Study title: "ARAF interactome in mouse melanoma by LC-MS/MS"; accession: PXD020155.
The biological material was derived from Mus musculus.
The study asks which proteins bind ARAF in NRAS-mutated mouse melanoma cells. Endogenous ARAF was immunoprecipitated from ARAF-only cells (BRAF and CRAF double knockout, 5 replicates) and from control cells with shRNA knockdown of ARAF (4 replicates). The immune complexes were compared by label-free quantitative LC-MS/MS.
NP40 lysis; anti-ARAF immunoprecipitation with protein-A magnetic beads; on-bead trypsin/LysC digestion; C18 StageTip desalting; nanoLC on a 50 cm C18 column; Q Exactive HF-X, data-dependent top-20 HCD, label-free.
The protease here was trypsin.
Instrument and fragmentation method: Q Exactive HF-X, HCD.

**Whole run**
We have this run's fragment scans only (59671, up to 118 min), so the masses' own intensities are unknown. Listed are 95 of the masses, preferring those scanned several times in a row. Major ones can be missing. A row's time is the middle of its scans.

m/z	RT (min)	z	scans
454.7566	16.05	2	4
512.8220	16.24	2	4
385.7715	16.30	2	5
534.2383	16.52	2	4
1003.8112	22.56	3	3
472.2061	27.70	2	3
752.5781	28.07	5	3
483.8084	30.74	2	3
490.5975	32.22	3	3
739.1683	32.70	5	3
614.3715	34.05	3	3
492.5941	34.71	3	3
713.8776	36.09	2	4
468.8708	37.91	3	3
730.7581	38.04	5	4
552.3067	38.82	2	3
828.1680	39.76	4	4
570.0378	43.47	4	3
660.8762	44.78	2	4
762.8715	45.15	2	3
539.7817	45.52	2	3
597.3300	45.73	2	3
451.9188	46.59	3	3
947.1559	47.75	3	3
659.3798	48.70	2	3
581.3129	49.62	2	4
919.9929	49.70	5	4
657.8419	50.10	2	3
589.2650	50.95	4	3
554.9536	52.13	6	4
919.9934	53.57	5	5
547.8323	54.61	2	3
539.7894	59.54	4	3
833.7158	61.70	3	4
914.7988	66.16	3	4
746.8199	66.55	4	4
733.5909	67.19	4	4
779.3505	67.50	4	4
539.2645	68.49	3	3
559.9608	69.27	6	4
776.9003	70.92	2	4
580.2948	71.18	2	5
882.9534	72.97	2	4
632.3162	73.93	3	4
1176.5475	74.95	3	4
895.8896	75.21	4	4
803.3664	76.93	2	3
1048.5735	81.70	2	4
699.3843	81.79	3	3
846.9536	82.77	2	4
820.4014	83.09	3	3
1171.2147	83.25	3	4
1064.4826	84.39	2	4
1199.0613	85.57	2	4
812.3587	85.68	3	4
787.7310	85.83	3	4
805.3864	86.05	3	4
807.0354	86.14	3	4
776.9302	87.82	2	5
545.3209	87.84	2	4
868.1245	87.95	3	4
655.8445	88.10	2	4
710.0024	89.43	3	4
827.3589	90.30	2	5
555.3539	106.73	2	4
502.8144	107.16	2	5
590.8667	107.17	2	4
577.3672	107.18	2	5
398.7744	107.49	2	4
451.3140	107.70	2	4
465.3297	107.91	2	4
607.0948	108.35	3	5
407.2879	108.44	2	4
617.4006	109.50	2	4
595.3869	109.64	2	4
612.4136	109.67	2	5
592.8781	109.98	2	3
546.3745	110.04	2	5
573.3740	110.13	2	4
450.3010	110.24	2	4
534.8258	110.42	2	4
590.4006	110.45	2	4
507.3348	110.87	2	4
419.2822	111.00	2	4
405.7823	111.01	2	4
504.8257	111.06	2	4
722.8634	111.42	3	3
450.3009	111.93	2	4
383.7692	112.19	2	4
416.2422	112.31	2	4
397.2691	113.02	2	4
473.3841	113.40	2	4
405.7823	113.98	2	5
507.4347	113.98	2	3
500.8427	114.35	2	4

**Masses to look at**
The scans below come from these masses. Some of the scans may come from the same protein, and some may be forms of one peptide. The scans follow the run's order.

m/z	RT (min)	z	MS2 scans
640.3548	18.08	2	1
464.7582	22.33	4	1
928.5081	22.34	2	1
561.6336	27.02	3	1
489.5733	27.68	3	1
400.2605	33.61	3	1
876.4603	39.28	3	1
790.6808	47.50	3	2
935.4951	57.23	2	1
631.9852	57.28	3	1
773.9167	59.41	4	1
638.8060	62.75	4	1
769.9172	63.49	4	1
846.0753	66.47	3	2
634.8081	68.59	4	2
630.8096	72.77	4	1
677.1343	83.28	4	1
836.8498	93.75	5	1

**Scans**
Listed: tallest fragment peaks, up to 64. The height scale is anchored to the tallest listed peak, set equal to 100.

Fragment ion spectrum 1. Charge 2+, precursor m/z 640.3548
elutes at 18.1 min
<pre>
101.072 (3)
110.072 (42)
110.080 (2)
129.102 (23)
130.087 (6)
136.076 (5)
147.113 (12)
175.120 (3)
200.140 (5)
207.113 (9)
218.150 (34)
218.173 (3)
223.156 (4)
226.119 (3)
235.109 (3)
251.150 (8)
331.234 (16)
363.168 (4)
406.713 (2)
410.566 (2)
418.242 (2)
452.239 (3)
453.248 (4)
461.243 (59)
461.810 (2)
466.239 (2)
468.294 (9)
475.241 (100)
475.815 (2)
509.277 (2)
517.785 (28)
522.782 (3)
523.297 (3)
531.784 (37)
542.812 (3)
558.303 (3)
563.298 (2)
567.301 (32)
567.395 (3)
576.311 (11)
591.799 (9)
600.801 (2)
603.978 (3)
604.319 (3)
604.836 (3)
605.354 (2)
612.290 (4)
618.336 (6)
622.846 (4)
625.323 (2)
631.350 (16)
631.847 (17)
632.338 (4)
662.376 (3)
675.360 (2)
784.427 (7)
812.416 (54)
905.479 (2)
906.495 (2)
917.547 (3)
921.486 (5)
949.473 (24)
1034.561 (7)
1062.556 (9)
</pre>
Possible identities:
  AYQVRGHHIAK | 98%
Ion assignments: 101.072 imm. Q, 110.072 imm. H, 129.102 y(1)-H2O, 130.087 y(1)-NH3, 136.076 imm. Y, 147.113 y(1), 200.140 y(2)-H2O, 207.113 a(2), 218.150 y(2), 223.156 internal-HI-CO, 235.109 b(2), 251.150 internal-HI, 331.234 y(3), 363.168 b(3), 406.713 b(7)^2, 466.239 b(8)-H2O^2, 468.294 y(4), 475.241 b(8)^2, 522.782 b(9)-H2O^2, 531.784 b(9)^2, 558.303 b(10)-H2O^2, 567.301 b(10)^2, 604.836 y(10)^2, 605.354 y(5), 618.336 b(5), 631.350 prec-H2O^2, 631.847 prec-NH3^2, 662.376 y(6), 675.360 b(6), 784.427 a(7), 812.416 b(7), 917.547 y(8), 921.486 a(8), 949.473 b(8), 1034.561 a(9), 1062.556 b(9)

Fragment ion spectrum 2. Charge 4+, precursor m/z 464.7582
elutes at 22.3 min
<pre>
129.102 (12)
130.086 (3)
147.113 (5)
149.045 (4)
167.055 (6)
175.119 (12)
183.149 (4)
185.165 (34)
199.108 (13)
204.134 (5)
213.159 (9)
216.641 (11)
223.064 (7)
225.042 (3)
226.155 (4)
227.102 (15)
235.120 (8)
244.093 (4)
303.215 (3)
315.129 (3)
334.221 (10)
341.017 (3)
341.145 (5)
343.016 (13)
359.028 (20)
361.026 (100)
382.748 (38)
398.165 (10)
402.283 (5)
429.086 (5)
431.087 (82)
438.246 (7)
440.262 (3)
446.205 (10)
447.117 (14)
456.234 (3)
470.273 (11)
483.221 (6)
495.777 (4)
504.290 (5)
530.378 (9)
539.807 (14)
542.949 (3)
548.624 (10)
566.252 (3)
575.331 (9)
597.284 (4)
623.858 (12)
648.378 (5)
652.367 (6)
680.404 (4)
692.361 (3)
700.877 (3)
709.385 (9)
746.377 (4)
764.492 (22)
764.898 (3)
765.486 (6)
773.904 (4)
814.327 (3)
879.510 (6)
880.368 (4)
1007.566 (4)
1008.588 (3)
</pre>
Possible identities:
  VIPENGPAAQDPHKVKR | 99%
Ion assignments: 175.119 y(1), 185.165 a(2), 213.159 b(2), 303.215 y(2), 315.129 internal-AQD, 334.221 y(5)^2, 341.145 internal-PEN, 382.748 y(6)^2, 398.165 internal-PENG, 402.283 y(3), 440.262 y(7)^2, 483.221 internal-PAAQD, 495.777 y(8)-NH3^2, 504.290 y(8)^2, 530.378 y(4), 539.807 y(9)^2, 548.624 y(15)^3, 575.331 y(10)^2, 623.858 y(11)^2, 652.367 y(12)^2, 700.877 y(13)-NH3^2, 709.385 y(13)^2, 764.492 y(6), 764.898 y(14)-H2O^2, 773.904 y(14)^2, 879.510 y(7), 1007.566 y(8)

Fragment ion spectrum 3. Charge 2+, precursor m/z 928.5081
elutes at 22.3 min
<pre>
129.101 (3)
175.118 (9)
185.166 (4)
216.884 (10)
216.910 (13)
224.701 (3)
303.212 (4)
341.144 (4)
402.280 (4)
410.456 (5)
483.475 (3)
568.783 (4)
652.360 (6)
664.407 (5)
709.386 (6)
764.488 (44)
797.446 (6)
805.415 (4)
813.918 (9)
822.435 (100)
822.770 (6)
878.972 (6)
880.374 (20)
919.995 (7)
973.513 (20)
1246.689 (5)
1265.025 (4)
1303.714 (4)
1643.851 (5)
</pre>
Same neutral mass as scan 2, in a different charge state and at about the same time. The peaks in common include that scan's y(1), y(2), y(3), y(6), y(12)^2 and y(13)^2.
Possible identities:
  VIPENGPAAQDPHKVKR | 99%
Ion assignments: 175.118 y(1), 185.166 a(2), 303.212 y(2), 341.144 internal-PEN, 402.280 y(3), 652.360 y(12)^2, 709.386 y(13)^2, 764.488 y(6), 813.918 y(15)-NH3^2, 822.435 y(15)^2, 878.972 y(16)^2, 919.995 prec-NH3^2, 1246.689 y(11), 1303.714 y(12), 1643.851 y(15)

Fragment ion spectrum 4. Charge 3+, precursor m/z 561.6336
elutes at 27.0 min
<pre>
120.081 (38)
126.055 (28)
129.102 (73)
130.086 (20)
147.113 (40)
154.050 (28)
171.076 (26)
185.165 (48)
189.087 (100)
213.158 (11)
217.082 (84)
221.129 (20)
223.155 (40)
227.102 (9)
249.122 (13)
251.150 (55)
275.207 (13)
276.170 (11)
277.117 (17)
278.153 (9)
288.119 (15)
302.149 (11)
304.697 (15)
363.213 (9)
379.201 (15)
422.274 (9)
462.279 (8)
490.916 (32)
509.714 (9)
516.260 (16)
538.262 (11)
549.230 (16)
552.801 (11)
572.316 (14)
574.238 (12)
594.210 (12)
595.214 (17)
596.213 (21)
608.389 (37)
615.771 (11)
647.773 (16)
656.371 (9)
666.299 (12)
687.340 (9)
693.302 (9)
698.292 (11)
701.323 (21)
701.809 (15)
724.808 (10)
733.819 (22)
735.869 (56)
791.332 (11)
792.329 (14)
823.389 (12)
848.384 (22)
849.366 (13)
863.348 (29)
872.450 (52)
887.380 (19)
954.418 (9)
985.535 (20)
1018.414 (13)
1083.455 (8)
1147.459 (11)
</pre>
Possible identities:
  VIPEN[Ammonia-loss]GPAAQDPHKVK | 25%
  VIPENGPAAQ[Ammonia-loss]DPHKVK | 10%
Ion assignments (first sequence): 129.102 y(1)-H2O, 130.086 y(1)-NH3, 147.113 y(1), 185.165 a(2), 213.158 b(2), 304.697 y(5)^2, 490.916 y(14)^3, 608.389 y(5), 687.340 y(13)^2, 735.869 y(14)^2

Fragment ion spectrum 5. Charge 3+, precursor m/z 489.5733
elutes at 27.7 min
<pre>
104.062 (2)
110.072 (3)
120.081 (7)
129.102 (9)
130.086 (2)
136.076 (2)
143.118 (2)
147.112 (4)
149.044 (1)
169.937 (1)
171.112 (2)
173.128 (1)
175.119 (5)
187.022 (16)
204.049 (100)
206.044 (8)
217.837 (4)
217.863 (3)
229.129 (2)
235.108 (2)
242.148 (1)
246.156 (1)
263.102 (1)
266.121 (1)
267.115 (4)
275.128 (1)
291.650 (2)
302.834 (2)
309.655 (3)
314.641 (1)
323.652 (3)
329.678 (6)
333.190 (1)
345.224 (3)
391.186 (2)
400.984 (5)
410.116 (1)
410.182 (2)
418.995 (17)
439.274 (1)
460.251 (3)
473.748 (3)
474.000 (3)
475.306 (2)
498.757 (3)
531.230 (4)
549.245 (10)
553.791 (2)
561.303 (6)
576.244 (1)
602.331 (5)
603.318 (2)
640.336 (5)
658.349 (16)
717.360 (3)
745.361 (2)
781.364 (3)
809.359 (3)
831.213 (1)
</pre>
Possible identities:
  M[Oxidation]ARSSPYPTDVAR | 99%
Ion assignments: 136.076 imm. Y, 175.119 y(1), 229.129 y(2)-NH3, 246.156 y(2), 266.121 b(5)-H2O^2, 275.128 b(5)^2, 323.652 b(6)^2, 329.678 y(6)^2, 345.224 y(3), 460.251 y(4), 531.230 b(5)-H2O, 549.245 b(5), 561.303 y(5), 640.336 y(6)-H2O, 658.349 y(6), 745.361 b(7)-CH4SO, 781.364 a(7), 809.359 b(7)

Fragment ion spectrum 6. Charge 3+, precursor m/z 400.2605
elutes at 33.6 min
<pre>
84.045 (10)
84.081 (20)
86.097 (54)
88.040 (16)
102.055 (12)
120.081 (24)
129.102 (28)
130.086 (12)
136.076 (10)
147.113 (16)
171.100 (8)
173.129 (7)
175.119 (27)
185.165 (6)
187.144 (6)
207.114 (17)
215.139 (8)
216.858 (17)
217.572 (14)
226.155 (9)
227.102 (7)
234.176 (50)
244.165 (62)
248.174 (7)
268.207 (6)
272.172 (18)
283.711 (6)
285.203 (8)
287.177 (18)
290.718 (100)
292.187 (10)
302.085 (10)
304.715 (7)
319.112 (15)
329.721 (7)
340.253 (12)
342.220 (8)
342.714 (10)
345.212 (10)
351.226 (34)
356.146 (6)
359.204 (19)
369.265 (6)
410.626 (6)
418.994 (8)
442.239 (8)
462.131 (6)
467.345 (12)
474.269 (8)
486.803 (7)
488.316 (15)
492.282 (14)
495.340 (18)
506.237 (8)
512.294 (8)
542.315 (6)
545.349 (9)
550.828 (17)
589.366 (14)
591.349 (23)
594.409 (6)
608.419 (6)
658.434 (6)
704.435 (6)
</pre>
Possible identities:
  RKPLIVFTPK | 99%
Ion assignments: 84.081 imm. K-NH3, 86.097 imm. L/I, 120.081 imm. F, 129.102 y(1)-H2O, 130.086 y(1)-NH3, 147.113 y(1), 226.155 y(2)-H2O, 244.165 y(2), 248.174 b(4)^2, 285.203 b(2), 304.715 b(5)^2, 345.212 y(3), 467.345 a(4), 474.269 y(4)-H2O, 492.282 y(4), 495.340 b(4), 591.349 y(5), 608.419 b(5), 704.435 y(6)

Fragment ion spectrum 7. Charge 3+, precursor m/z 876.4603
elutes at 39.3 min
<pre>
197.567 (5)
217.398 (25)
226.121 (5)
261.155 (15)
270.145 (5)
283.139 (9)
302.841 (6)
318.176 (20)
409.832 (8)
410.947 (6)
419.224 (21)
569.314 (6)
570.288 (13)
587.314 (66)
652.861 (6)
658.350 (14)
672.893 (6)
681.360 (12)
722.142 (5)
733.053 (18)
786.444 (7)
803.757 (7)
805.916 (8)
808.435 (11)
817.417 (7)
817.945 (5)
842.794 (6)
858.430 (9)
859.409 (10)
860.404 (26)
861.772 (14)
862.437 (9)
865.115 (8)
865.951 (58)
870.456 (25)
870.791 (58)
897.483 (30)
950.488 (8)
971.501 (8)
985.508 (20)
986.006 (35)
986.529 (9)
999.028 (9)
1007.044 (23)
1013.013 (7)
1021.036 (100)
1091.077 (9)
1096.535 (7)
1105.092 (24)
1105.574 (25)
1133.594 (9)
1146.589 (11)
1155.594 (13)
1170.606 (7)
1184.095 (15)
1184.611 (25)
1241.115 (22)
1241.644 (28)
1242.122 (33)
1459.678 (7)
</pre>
Possible identities:
  TTIDRAKPVWYAGRDPAAAPATGNK | 90%
Ion assignments: 261.155 y(2), 270.145 internal-PAT, 318.176 y(3), 419.224 y(4), 570.288 b(5)-NH3, 587.314 b(5), 658.350 b(6), 786.444 b(7), 808.435 b(14)^2, 865.951 b(15)^2, 870.456 prec-H2O^3, 870.791 prec-NH3^3, 897.483 y(10), 985.508 b(18)^2, 986.006 b(18)^2 M+1, 1021.036 b(19)^2, 1105.092 b(21)^2, 1146.589 b(22)-H2O^2, 1155.594 b(22)^2, 1184.095 b(23)^2, 1241.115 b(24)^2

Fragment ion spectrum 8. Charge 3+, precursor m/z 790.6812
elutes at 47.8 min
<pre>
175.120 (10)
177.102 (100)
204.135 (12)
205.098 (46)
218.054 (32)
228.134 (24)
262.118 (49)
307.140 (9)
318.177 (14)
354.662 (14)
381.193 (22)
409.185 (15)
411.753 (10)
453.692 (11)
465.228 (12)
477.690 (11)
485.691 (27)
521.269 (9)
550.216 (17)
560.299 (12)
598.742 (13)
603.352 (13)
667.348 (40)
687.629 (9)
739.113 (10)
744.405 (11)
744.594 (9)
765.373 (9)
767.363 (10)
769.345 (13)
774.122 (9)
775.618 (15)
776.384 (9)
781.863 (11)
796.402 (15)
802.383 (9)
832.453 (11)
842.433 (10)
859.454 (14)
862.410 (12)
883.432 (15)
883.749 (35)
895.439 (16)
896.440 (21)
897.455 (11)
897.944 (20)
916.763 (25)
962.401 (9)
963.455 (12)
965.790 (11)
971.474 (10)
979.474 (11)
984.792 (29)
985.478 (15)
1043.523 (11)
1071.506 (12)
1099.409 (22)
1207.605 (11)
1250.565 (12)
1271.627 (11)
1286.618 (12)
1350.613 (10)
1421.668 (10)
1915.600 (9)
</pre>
Possible identities:
  RNGHNEM[Oxidation]DEPMFTQPLM[Oxidation]YK | 90%
Ion assignments: 354.662 b(6)^2, 465.228 b(4), 485.691 b(8)^2, 550.216 b(9)^2, 598.742 b(10)^2, 603.352 y(5)-CH4SO, 667.348 y(5), 769.345 prec-CH4SO^3, 832.453 y(7)-CH4SO, 896.440 y(7), 1043.523 y(8), 1099.409 b(9), 1271.627 y(10)

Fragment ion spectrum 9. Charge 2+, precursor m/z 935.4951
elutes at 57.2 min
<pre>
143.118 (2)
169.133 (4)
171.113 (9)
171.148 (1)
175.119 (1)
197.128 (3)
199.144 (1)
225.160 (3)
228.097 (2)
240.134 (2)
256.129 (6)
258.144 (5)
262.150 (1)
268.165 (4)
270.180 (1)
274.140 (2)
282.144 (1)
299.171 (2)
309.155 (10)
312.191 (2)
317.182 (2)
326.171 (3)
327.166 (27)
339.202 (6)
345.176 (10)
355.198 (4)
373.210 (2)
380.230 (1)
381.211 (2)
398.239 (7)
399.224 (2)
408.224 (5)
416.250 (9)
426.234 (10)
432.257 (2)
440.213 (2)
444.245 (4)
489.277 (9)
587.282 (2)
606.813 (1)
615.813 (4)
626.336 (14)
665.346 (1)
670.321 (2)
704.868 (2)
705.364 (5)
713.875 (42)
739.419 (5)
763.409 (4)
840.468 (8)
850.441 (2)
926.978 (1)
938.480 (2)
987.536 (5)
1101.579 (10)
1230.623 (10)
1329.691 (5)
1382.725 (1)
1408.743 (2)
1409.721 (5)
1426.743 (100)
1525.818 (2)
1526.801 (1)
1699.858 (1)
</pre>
Possible identities:
  VASSVPVENFTIHGGLSR | 99%
Ion assignments: 143.118 a(2), 169.133 internal-VP-CO, 171.113 b(2), 175.119 y(1), 197.128 internal-VP, 240.134 b(3)-H2O, 256.129 internal-SSV-H2O, 258.144 b(3), 262.150 y(2), 274.140 internal-SSV, 317.182 a(4), 326.171 internal-PVE, 327.166 b(4)-H2O, 345.176 b(4), 416.250 a(5), 426.234 b(5)-H2O, 432.257 y(4), 440.213 internal-PVEN, 444.245 b(5), 489.277 y(5), 587.282 internal-PVENF, 606.813 y(11)-H2O^2, 615.813 y(11)^2, 626.336 y(6), 665.346 y(12)^2, 704.868 y(13)-H2O^2, 705.364 y(13)-NH3^2, 713.875 y(13)^2, 739.419 y(7), 763.409 y(14)^2, 840.468 y(8), 850.441 y(16)^2, 926.978 prec-NH3^2, 987.536 y(9), 1101.579 y(10), 1230.623 y(11), 1329.691 y(12), 1408.743 y(13)-H2O, 1409.721 y(13)-NH3, 1426.743 y(13), 1525.818 y(14)

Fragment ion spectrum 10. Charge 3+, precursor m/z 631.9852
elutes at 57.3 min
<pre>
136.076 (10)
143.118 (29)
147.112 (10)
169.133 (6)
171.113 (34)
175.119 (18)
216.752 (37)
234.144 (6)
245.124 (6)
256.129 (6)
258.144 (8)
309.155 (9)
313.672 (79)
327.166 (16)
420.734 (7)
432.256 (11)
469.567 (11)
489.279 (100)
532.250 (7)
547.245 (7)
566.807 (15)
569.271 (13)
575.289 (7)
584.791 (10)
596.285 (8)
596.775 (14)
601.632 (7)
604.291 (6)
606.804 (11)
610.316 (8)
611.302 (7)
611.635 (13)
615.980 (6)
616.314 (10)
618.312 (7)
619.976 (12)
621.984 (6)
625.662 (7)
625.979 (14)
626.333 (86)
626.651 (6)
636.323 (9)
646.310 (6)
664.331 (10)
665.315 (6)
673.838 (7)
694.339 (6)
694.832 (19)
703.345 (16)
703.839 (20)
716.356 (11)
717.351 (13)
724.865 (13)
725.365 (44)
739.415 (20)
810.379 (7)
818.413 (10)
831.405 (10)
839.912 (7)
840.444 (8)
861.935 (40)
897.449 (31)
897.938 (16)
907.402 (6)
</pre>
Relative to scan 9, this peptide measures about 23.96 Da heavier. Shared peaks include that scan's b(2), b(3), y(1), y(4), y(5), y(6) and y(7).
Possible identities:
  VASSVPVENFTIHGGLSR and an aluminium ion in place of three protons (+23.958 Da), position not fixed by the fragments | 90%
Ion assignments: 143.118 a(2), 171.113 b(2), 175.119 y(1), 245.124 y(2)-NH3, 258.144 b(3), 313.672 y(6)^2, 327.166 b(4)-H2O, 420.734 y(8)^2, 432.256 y(4), 489.279 y(5), 625.979 prec-H2O^3, 626.333 y(6), 694.339 b(13)-H2O^2, 694.832 b(13)-NH3^2, 703.345 b(13)^2, 717.351 y(13)-NH3^2, 739.415 y(7), 810.379 y(15)-NH3^2, 897.938 y(17)^2, 907.402 b(9)

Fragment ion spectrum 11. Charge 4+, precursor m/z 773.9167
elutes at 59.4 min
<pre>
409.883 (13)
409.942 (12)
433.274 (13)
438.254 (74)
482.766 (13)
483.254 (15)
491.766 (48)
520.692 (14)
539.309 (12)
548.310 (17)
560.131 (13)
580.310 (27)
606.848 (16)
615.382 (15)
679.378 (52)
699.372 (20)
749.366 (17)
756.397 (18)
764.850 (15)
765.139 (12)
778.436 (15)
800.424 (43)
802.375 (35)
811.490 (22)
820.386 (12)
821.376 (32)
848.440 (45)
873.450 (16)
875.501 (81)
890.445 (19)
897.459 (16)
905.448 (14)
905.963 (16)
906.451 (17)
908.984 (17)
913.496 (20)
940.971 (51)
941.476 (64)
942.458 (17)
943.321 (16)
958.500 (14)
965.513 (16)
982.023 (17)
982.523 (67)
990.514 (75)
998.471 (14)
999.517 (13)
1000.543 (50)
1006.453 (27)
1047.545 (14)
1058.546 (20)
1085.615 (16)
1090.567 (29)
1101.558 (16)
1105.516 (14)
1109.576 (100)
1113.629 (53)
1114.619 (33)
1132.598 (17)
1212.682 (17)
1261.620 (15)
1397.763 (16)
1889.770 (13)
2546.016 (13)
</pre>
Possible identities:
  VTDRNITLSLVANPSHLEAADPVVM[Oxidation]GKTK | 99%
Ion assignments: 433.274 y(4), 438.254 y(8)^2, 491.766 b(9)-H2O^2, 548.310 b(10)-H2O^2, 580.310 y(5), 606.848 b(11)^2, 615.382 y(6)-CH4SO, 679.378 y(6), 699.372 b(6), 756.397 y(14)^2, 778.436 y(7), 800.424 b(7), 848.440 y(16)^2, 875.501 y(8), 905.448 y(17)^2, 913.496 b(8), 940.971 y(18)^2, 941.476 y(18)^2 M+1, 982.523 b(9)-H2O, 990.514 y(9), 1000.543 b(9), 1090.567 y(21)^2, 1109.576 b(21)^2, 1113.629 b(10), 1132.598 y(11), 1212.682 b(11), 1397.763 b(13)

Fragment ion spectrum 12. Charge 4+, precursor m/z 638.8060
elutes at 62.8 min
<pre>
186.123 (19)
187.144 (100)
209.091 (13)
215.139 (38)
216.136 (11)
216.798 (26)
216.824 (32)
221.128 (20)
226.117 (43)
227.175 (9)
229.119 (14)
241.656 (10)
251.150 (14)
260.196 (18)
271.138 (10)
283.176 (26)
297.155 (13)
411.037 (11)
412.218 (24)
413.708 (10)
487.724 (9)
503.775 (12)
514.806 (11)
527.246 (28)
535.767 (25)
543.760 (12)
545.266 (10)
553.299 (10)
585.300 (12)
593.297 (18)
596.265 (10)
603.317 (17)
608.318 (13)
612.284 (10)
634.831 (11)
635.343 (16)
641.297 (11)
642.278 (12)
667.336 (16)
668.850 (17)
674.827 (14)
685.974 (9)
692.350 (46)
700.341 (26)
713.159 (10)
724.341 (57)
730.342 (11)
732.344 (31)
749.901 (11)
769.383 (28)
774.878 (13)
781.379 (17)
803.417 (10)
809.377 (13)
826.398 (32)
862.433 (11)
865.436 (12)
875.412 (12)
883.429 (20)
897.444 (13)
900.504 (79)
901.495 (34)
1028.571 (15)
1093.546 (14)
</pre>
Possible identities:
  TIIDMSSANGVDYVIM[Oxidation]GM[Oxidation]PHRGR | 85%
  TIIDM[Oxidation]SSANGVDYVIMGM[Oxidation]PHRGR | 5%
Ion assignments (first sequence): 187.144 a(2), 215.139 b(2), 271.138 internal-NGV, 413.708 y(7)^2, 543.760 y(9)^2, 593.297 y(10)^2, 674.827 y(11)^2, 700.341 y(12)-CH4SO^2, 730.342 b(7)-H2O, 732.344 y(12)^2, 769.383 y(6), 809.377 y(7)-NH3, 826.398 y(7)

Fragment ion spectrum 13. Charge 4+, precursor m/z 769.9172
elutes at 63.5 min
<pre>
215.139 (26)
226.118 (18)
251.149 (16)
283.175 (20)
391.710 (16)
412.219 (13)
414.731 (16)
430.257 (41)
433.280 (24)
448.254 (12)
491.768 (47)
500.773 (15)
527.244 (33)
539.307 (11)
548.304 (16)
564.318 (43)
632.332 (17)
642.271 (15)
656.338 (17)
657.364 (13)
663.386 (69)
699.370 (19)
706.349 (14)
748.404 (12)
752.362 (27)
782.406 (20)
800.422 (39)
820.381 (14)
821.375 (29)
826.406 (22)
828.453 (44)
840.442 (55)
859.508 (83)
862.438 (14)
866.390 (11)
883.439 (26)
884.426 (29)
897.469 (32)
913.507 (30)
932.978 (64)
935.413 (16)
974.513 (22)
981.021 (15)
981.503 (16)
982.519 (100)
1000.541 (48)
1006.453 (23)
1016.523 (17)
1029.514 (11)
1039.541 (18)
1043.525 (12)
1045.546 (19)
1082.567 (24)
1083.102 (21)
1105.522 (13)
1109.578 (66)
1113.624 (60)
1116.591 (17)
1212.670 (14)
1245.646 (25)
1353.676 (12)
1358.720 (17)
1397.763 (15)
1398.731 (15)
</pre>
Against scan 11, this peptide measures about 16.00 Da lighter. The peaks in common include that scan's b(6), b(7), b(8), b(9), b(10), b(13), b(21)^2 and y(4). Shifted by that mass, divided by the ion's charge: that scan's y(5) to 564.318, y(6) to 663.386, y(8) to 859.508, y(8)^2 to 430.257, y(11) to 1116.591.
Possible identities:
  VTDRNITLSLVANPSHLEAADPVVMGKTK | 99%
Ion assignments: 215.139 internal-IT, 251.149 internal-HL, 391.710 b(7)-H2O^2, 430.257 y(8)^2, 433.280 y(4), 448.254 b(8)-H2O^2, 491.768 b(9)-H2O^2, 500.773 b(9)^2, 548.304 b(10)-H2O^2, 564.318 y(5), 663.386 y(6), 699.370 b(6), 748.404 y(14)^2, 782.406 b(7)-H2O, 800.422 b(7), 840.442 y(16)^2, 859.508 y(8), 897.469 y(17)^2, 913.507 b(8), 932.978 y(18)^2, 981.021 b(18)^2, 982.519 y(19)^2, 1000.541 b(9), 1082.567 y(21)^2, 1109.578 b(21)^2, 1113.624 b(10), 1116.591 y(11), 1245.646 y(12), 1358.720 y(13), 1397.763 b(13)

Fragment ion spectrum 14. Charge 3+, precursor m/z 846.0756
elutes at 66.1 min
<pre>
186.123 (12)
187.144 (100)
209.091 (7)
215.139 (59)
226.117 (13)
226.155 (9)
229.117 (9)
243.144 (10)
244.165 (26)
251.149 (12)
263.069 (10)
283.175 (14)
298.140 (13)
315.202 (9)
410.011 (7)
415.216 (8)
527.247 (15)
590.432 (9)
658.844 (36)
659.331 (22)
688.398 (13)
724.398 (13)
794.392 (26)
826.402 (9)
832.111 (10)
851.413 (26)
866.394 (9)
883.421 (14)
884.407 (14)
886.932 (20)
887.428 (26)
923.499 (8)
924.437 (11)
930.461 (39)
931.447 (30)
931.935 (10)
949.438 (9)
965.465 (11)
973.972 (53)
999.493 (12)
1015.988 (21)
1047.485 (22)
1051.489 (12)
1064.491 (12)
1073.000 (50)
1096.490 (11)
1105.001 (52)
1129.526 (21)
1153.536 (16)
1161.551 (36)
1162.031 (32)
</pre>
Possible identities:
  TIIDM[Oxidation]SSANGVDYVIMGMPHRGR | 90%
Ion assignments: 187.144 a(2), 215.139 b(2), 229.117 internal-ID, 263.069 internal-DM[Oxidation], 658.844 y(11)^2, 794.392 y(14)^2, 851.413 y(15)^2, 886.932 y(16)^2, 887.428 y(16)^2 M+1, 924.437 y(8)-NH3, 930.461 y(17)^2, 949.438 b(9), 965.465 y(18)-NH3^2, 973.972 y(18)^2, 1047.485 y(19)^2, 1073.000 y(20)-CH4SO^2, 1096.490 y(20)-NH3^2, 1105.001 y(20)^2, 1161.551 y(21)^2

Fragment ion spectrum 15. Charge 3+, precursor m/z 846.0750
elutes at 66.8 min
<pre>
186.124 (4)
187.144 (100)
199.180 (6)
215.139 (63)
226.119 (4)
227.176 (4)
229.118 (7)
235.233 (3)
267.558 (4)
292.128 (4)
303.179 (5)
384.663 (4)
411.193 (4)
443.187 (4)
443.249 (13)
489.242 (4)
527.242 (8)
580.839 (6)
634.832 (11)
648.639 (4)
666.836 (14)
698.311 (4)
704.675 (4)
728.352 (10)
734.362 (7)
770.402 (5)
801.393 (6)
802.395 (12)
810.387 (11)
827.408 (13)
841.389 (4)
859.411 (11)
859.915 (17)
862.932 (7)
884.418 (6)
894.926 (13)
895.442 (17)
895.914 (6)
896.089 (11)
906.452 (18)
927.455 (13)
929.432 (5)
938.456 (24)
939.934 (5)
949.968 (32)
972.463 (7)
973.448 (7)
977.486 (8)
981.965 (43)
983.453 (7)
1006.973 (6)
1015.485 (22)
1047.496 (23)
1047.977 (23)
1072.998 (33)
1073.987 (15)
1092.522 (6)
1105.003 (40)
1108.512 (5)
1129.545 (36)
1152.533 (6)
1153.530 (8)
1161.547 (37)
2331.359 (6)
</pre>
Same precursor as scan 14. A modification may sit on another residue here, which would move the fragments between the two sites. The peaks in common include scan 14's b(2), y(19)^2, y(20)^2 and y(21)^2.
Possible identities:
  TIIDMSSANGVDYVIMGM[Oxidation]PHRGR | 55%
  TIIDMSSANGVDYVIM[Oxidation]GMPHRGR | 35%
Ion assignments (first sequence): 187.144 a(2), 199.180 internal-II-CO, 215.139 b(2), 227.176 internal-II, 229.118 internal-ID, 443.249 b(4), 666.836 y(11)^2, 801.393 b(8)-H2O, 802.395 y(14)^2, 859.411 y(15)^2, 859.915 y(15)^2 M+1, 862.932 y(16)-CH4SO^2, 894.926 y(16)^2, 906.452 y(17)-CH4SO^2, 929.432 y(17)-H2O^2, 938.456 y(17)^2, 949.968 y(18)-CH4SO^2, 972.463 b(10)-H2O, 973.448 b(10)-NH3, 981.965 y(18)^2, 1015.485 y(19)-CH4SO^2, 1047.496 y(19)^2, 1072.998 y(20)-CH4SO^2, 1105.003 y(20)^2, 1129.545 y(21)-CH4SO^2, 1152.533 y(21)-H2O^2, 1161.547 y(21)^2

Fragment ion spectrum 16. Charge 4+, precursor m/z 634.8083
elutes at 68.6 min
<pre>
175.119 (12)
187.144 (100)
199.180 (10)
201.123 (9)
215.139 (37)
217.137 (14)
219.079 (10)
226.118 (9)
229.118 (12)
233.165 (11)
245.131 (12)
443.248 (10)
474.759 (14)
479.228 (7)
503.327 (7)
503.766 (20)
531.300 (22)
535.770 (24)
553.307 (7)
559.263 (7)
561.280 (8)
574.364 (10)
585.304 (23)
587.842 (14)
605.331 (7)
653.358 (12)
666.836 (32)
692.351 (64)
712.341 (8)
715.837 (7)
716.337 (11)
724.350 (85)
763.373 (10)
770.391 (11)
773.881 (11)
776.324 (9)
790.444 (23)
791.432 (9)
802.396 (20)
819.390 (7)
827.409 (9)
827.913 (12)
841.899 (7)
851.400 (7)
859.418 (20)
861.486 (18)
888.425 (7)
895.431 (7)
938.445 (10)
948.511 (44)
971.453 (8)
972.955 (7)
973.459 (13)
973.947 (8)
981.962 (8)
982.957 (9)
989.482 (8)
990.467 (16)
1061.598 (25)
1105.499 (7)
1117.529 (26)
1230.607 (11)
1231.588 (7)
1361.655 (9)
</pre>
Relative to scan 12, this peptide measures about 15.99 Da lighter. Recurring here: scan 12's b(2). Shifted by that mass, divided by the ion's charge: scan 12's y(9)^2 to 535.770, y(10)^2 to 585.304, y(11)^2 to 666.836, y(12)^2 to 724.350.
Possible identities:
  TIIDMSSANGVDYVIM[Oxidation]GMPHRGR | 65%
  TIIDMSSANGVDYVIMGM[Oxidation]PHRGR | 35%
Ion assignments (first sequence): 175.119 y(1), 187.144 a(2), 201.123 internal-ID-CO, 215.139 b(2), 219.079 internal-MS, 229.118 internal-ID, 443.248 b(4), 479.228 y(8)^2, 535.770 y(9)^2, 553.307 y(10)-CH4SO^2, 585.304 y(10)^2, 605.331 y(5)-NH3, 666.836 y(11)^2, 692.351 y(12)-CH4SO^2, 715.837 y(12)-NH3^2, 716.337 y(12)-NH3^2 M+1, 724.350 y(12)^2, 770.391 y(14)-CH4SO^2, 773.881 y(13)^2, 802.396 y(14)^2, 819.390 b(8), 859.418 y(15)^2, 938.445 y(17)^2, 972.955 y(18)-H2O^2, 973.459 y(18)-NH3^2, 981.962 y(18)^2, 990.467 b(10)

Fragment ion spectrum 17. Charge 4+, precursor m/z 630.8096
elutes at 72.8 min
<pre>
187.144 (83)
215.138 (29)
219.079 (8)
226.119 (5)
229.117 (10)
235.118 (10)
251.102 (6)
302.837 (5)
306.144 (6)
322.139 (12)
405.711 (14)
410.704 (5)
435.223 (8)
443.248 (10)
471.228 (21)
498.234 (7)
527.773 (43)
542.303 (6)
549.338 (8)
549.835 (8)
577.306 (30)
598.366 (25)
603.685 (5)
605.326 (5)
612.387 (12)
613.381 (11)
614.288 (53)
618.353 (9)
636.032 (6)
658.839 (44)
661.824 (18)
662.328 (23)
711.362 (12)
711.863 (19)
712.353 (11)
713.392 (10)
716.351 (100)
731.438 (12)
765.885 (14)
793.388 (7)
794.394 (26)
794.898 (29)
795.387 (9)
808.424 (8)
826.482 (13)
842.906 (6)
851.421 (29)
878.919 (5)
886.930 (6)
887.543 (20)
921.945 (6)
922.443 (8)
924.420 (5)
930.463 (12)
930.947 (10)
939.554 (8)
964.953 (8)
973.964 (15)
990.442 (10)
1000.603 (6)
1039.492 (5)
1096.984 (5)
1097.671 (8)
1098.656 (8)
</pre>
Against scan 14, the neutral mass is about 16.00 Da lighter. Recurring here: that scan's b(2), y(11)^2, y(14)^2, y(15)^2, y(16)^2, y(17)^2 and y(18)^2. Moved by the same mass, divided by the ion's charge: that scan's y(19)^2 to 1039.492.
Possible identities:
  TIIDMSSANGVDYVIMGMPHRGR | 99%
Ion assignments: 187.144 a(2), 215.138 b(2), 219.079 internal-MS, 229.117 internal-ID, 235.118 internal-PH, 405.711 y(7)^2, 443.248 b(4), 471.228 y(8)^2, 527.773 y(9)^2, 577.306 y(10)^2, 605.326 y(5)-NH3, 658.839 y(11)^2, 716.351 y(12)^2, 765.885 y(13)^2, 793.388 y(7)-NH3, 794.394 y(14)^2, 794.898 y(14)^2 M+1, 842.906 y(15)-NH3^2, 851.421 y(15)^2, 886.930 y(16)^2, 921.945 y(17)-NH3^2, 922.443 y(17)-NH3^2 M+1, 924.420 y(8)-NH3, 930.463 y(17)^2, 964.953 y(18)-H2O^2, 973.964 y(18)^2, 990.442 b(10), 1039.492 y(19)^2

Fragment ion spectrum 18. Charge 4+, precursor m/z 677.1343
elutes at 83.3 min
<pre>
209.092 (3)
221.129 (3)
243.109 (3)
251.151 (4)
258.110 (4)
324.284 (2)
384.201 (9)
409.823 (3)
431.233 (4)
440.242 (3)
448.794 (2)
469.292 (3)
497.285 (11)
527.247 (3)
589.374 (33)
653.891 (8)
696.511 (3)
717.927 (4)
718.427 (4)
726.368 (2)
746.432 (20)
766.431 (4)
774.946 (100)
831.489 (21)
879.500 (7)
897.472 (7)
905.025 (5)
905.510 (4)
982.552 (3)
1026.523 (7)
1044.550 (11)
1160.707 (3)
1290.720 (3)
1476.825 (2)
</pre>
Possible identities:
  VFHLPTTTFIGGQEPALPLREIIR | 90%
Ion assignments: 243.109 internal-GGQ, 251.151 internal-HL, 258.110 internal-QE, 384.201 b(3), 440.242 b(8)-H2O^2, 448.794 y(7)^2, 469.292 a(4), 497.285 b(4), 589.374 y(10)^2, 653.891 y(11)^2, 717.927 y(12)^2, 718.427 y(12)^2 M+1, 746.432 y(13)^2, 766.431 y(14)-NH3^2, 774.946 y(14)^2, 831.489 y(15)^2, 897.472 b(8), 905.025 y(16)^2, 1026.523 b(9)-H2O, 1044.550 b(9), 1160.707 y(10)-NH3

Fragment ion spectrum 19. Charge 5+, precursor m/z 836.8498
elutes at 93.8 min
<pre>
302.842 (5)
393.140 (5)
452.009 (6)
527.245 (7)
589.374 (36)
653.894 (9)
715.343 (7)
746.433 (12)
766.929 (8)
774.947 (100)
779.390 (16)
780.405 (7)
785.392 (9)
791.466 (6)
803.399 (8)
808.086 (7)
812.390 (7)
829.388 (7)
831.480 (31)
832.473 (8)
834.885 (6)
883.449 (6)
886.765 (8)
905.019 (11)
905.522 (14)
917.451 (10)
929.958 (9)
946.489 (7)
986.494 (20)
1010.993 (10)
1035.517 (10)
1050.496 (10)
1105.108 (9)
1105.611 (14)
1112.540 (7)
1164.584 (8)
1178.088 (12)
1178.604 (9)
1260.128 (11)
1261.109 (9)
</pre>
Relative to scan 18, this peptide measures about 1474.70 Da heavier. Shared peaks include that scan's y(10)^2, y(11)^2, y(13)^2, y(14)^2, y(15)^2 and y(16)^2.
Possible identities:
  LGFYGLHESDLDKVFHLPTTTFIGGQEPALPLREIIR | 90%
Ion assignments: 589.374 y(10)^2, 653.894 y(11)^2, 746.433 y(13)^2, 774.947 y(14)^2, 779.390 b(14)-NH3^2, 831.480 y(15)^2, 905.019 y(16)^2, 905.522 y(16)^2 M+1, 917.451 b(8), 929.958 b(16)^2, 986.494 b(17)^2, 1105.108 y(20)^2, 1105.611 y(20)^2 M+1, 1178.088 b(21)-NH3^2, 1260.128 b(22)^2

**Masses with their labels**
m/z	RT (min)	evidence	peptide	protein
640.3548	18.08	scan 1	AYQVRGHHIAK	a variant or close relative of Ogdh
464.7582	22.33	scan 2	VIPENGPAAQDPHKVKR	Ogdh
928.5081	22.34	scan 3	VIPENGPAAQDPHKVKR	Ogdh
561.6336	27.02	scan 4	VIPEN[Ammonia-loss]GPAAQDPHKVK (only a guess)	Ogdh, if the peptide is right
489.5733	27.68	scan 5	M[Oxidation]ARSSPYPTDVAR	Ogdh
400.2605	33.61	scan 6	RKPLIVFTPK	Ogdh
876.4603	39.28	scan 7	TTIDRAKPVWYAGRDPAAAPATGNK	Ogdh
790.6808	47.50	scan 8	RNGHNEM[Oxidation]DEPMFTQPLM[Oxidation]YK	Ogdh
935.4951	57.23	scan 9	VASSVPVENFTIHGGLSR	Ogdh
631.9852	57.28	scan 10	VASSVPVENFTIHGGLSR with an aluminium ion in place of three protons (+23.958 Da) (unlocalised)	Ogdh
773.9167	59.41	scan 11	VTDRNITLSLVANPSHLEAADPVVM[Oxidation]GKTK	Ogdh
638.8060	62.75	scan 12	TIIDMSSANGVDYVIM[Oxidation]GM[Oxidation]PHRGR (site uncertain)	Ogdh
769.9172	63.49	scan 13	VTDRNITLSLVANPSHLEAADPVVMGKTK	Ogdh
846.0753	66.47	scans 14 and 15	TIIDM[Oxidation]SSANGVDYVIMGMPHRGR	Ogdh
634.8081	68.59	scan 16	TIIDMSSANGVDYVIM[Oxidation]GMPHRGR (site uncertain)	Ogdh
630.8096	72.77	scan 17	TIIDMSSANGVDYVIMGMPHRGR	Ogdh
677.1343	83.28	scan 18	VFHLPTTTFIGGQEPALPLREIIR	Ogdh
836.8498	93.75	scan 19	LGFYGLHESDLDKVFHLPTTTFIGGQEPALPLREIIR	Ogdh

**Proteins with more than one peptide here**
- Scans 1, 2, 3, 5, 6, 7, 8, 9, 10, 11, 12, 13, 14, 15, 16, 17, 18 and 19: 11 peptides of 2-oxoglutarate dehydrogenase complex component E1 (Ogdh, Q60597) or of its close relatives. Scan 4 may belong here too.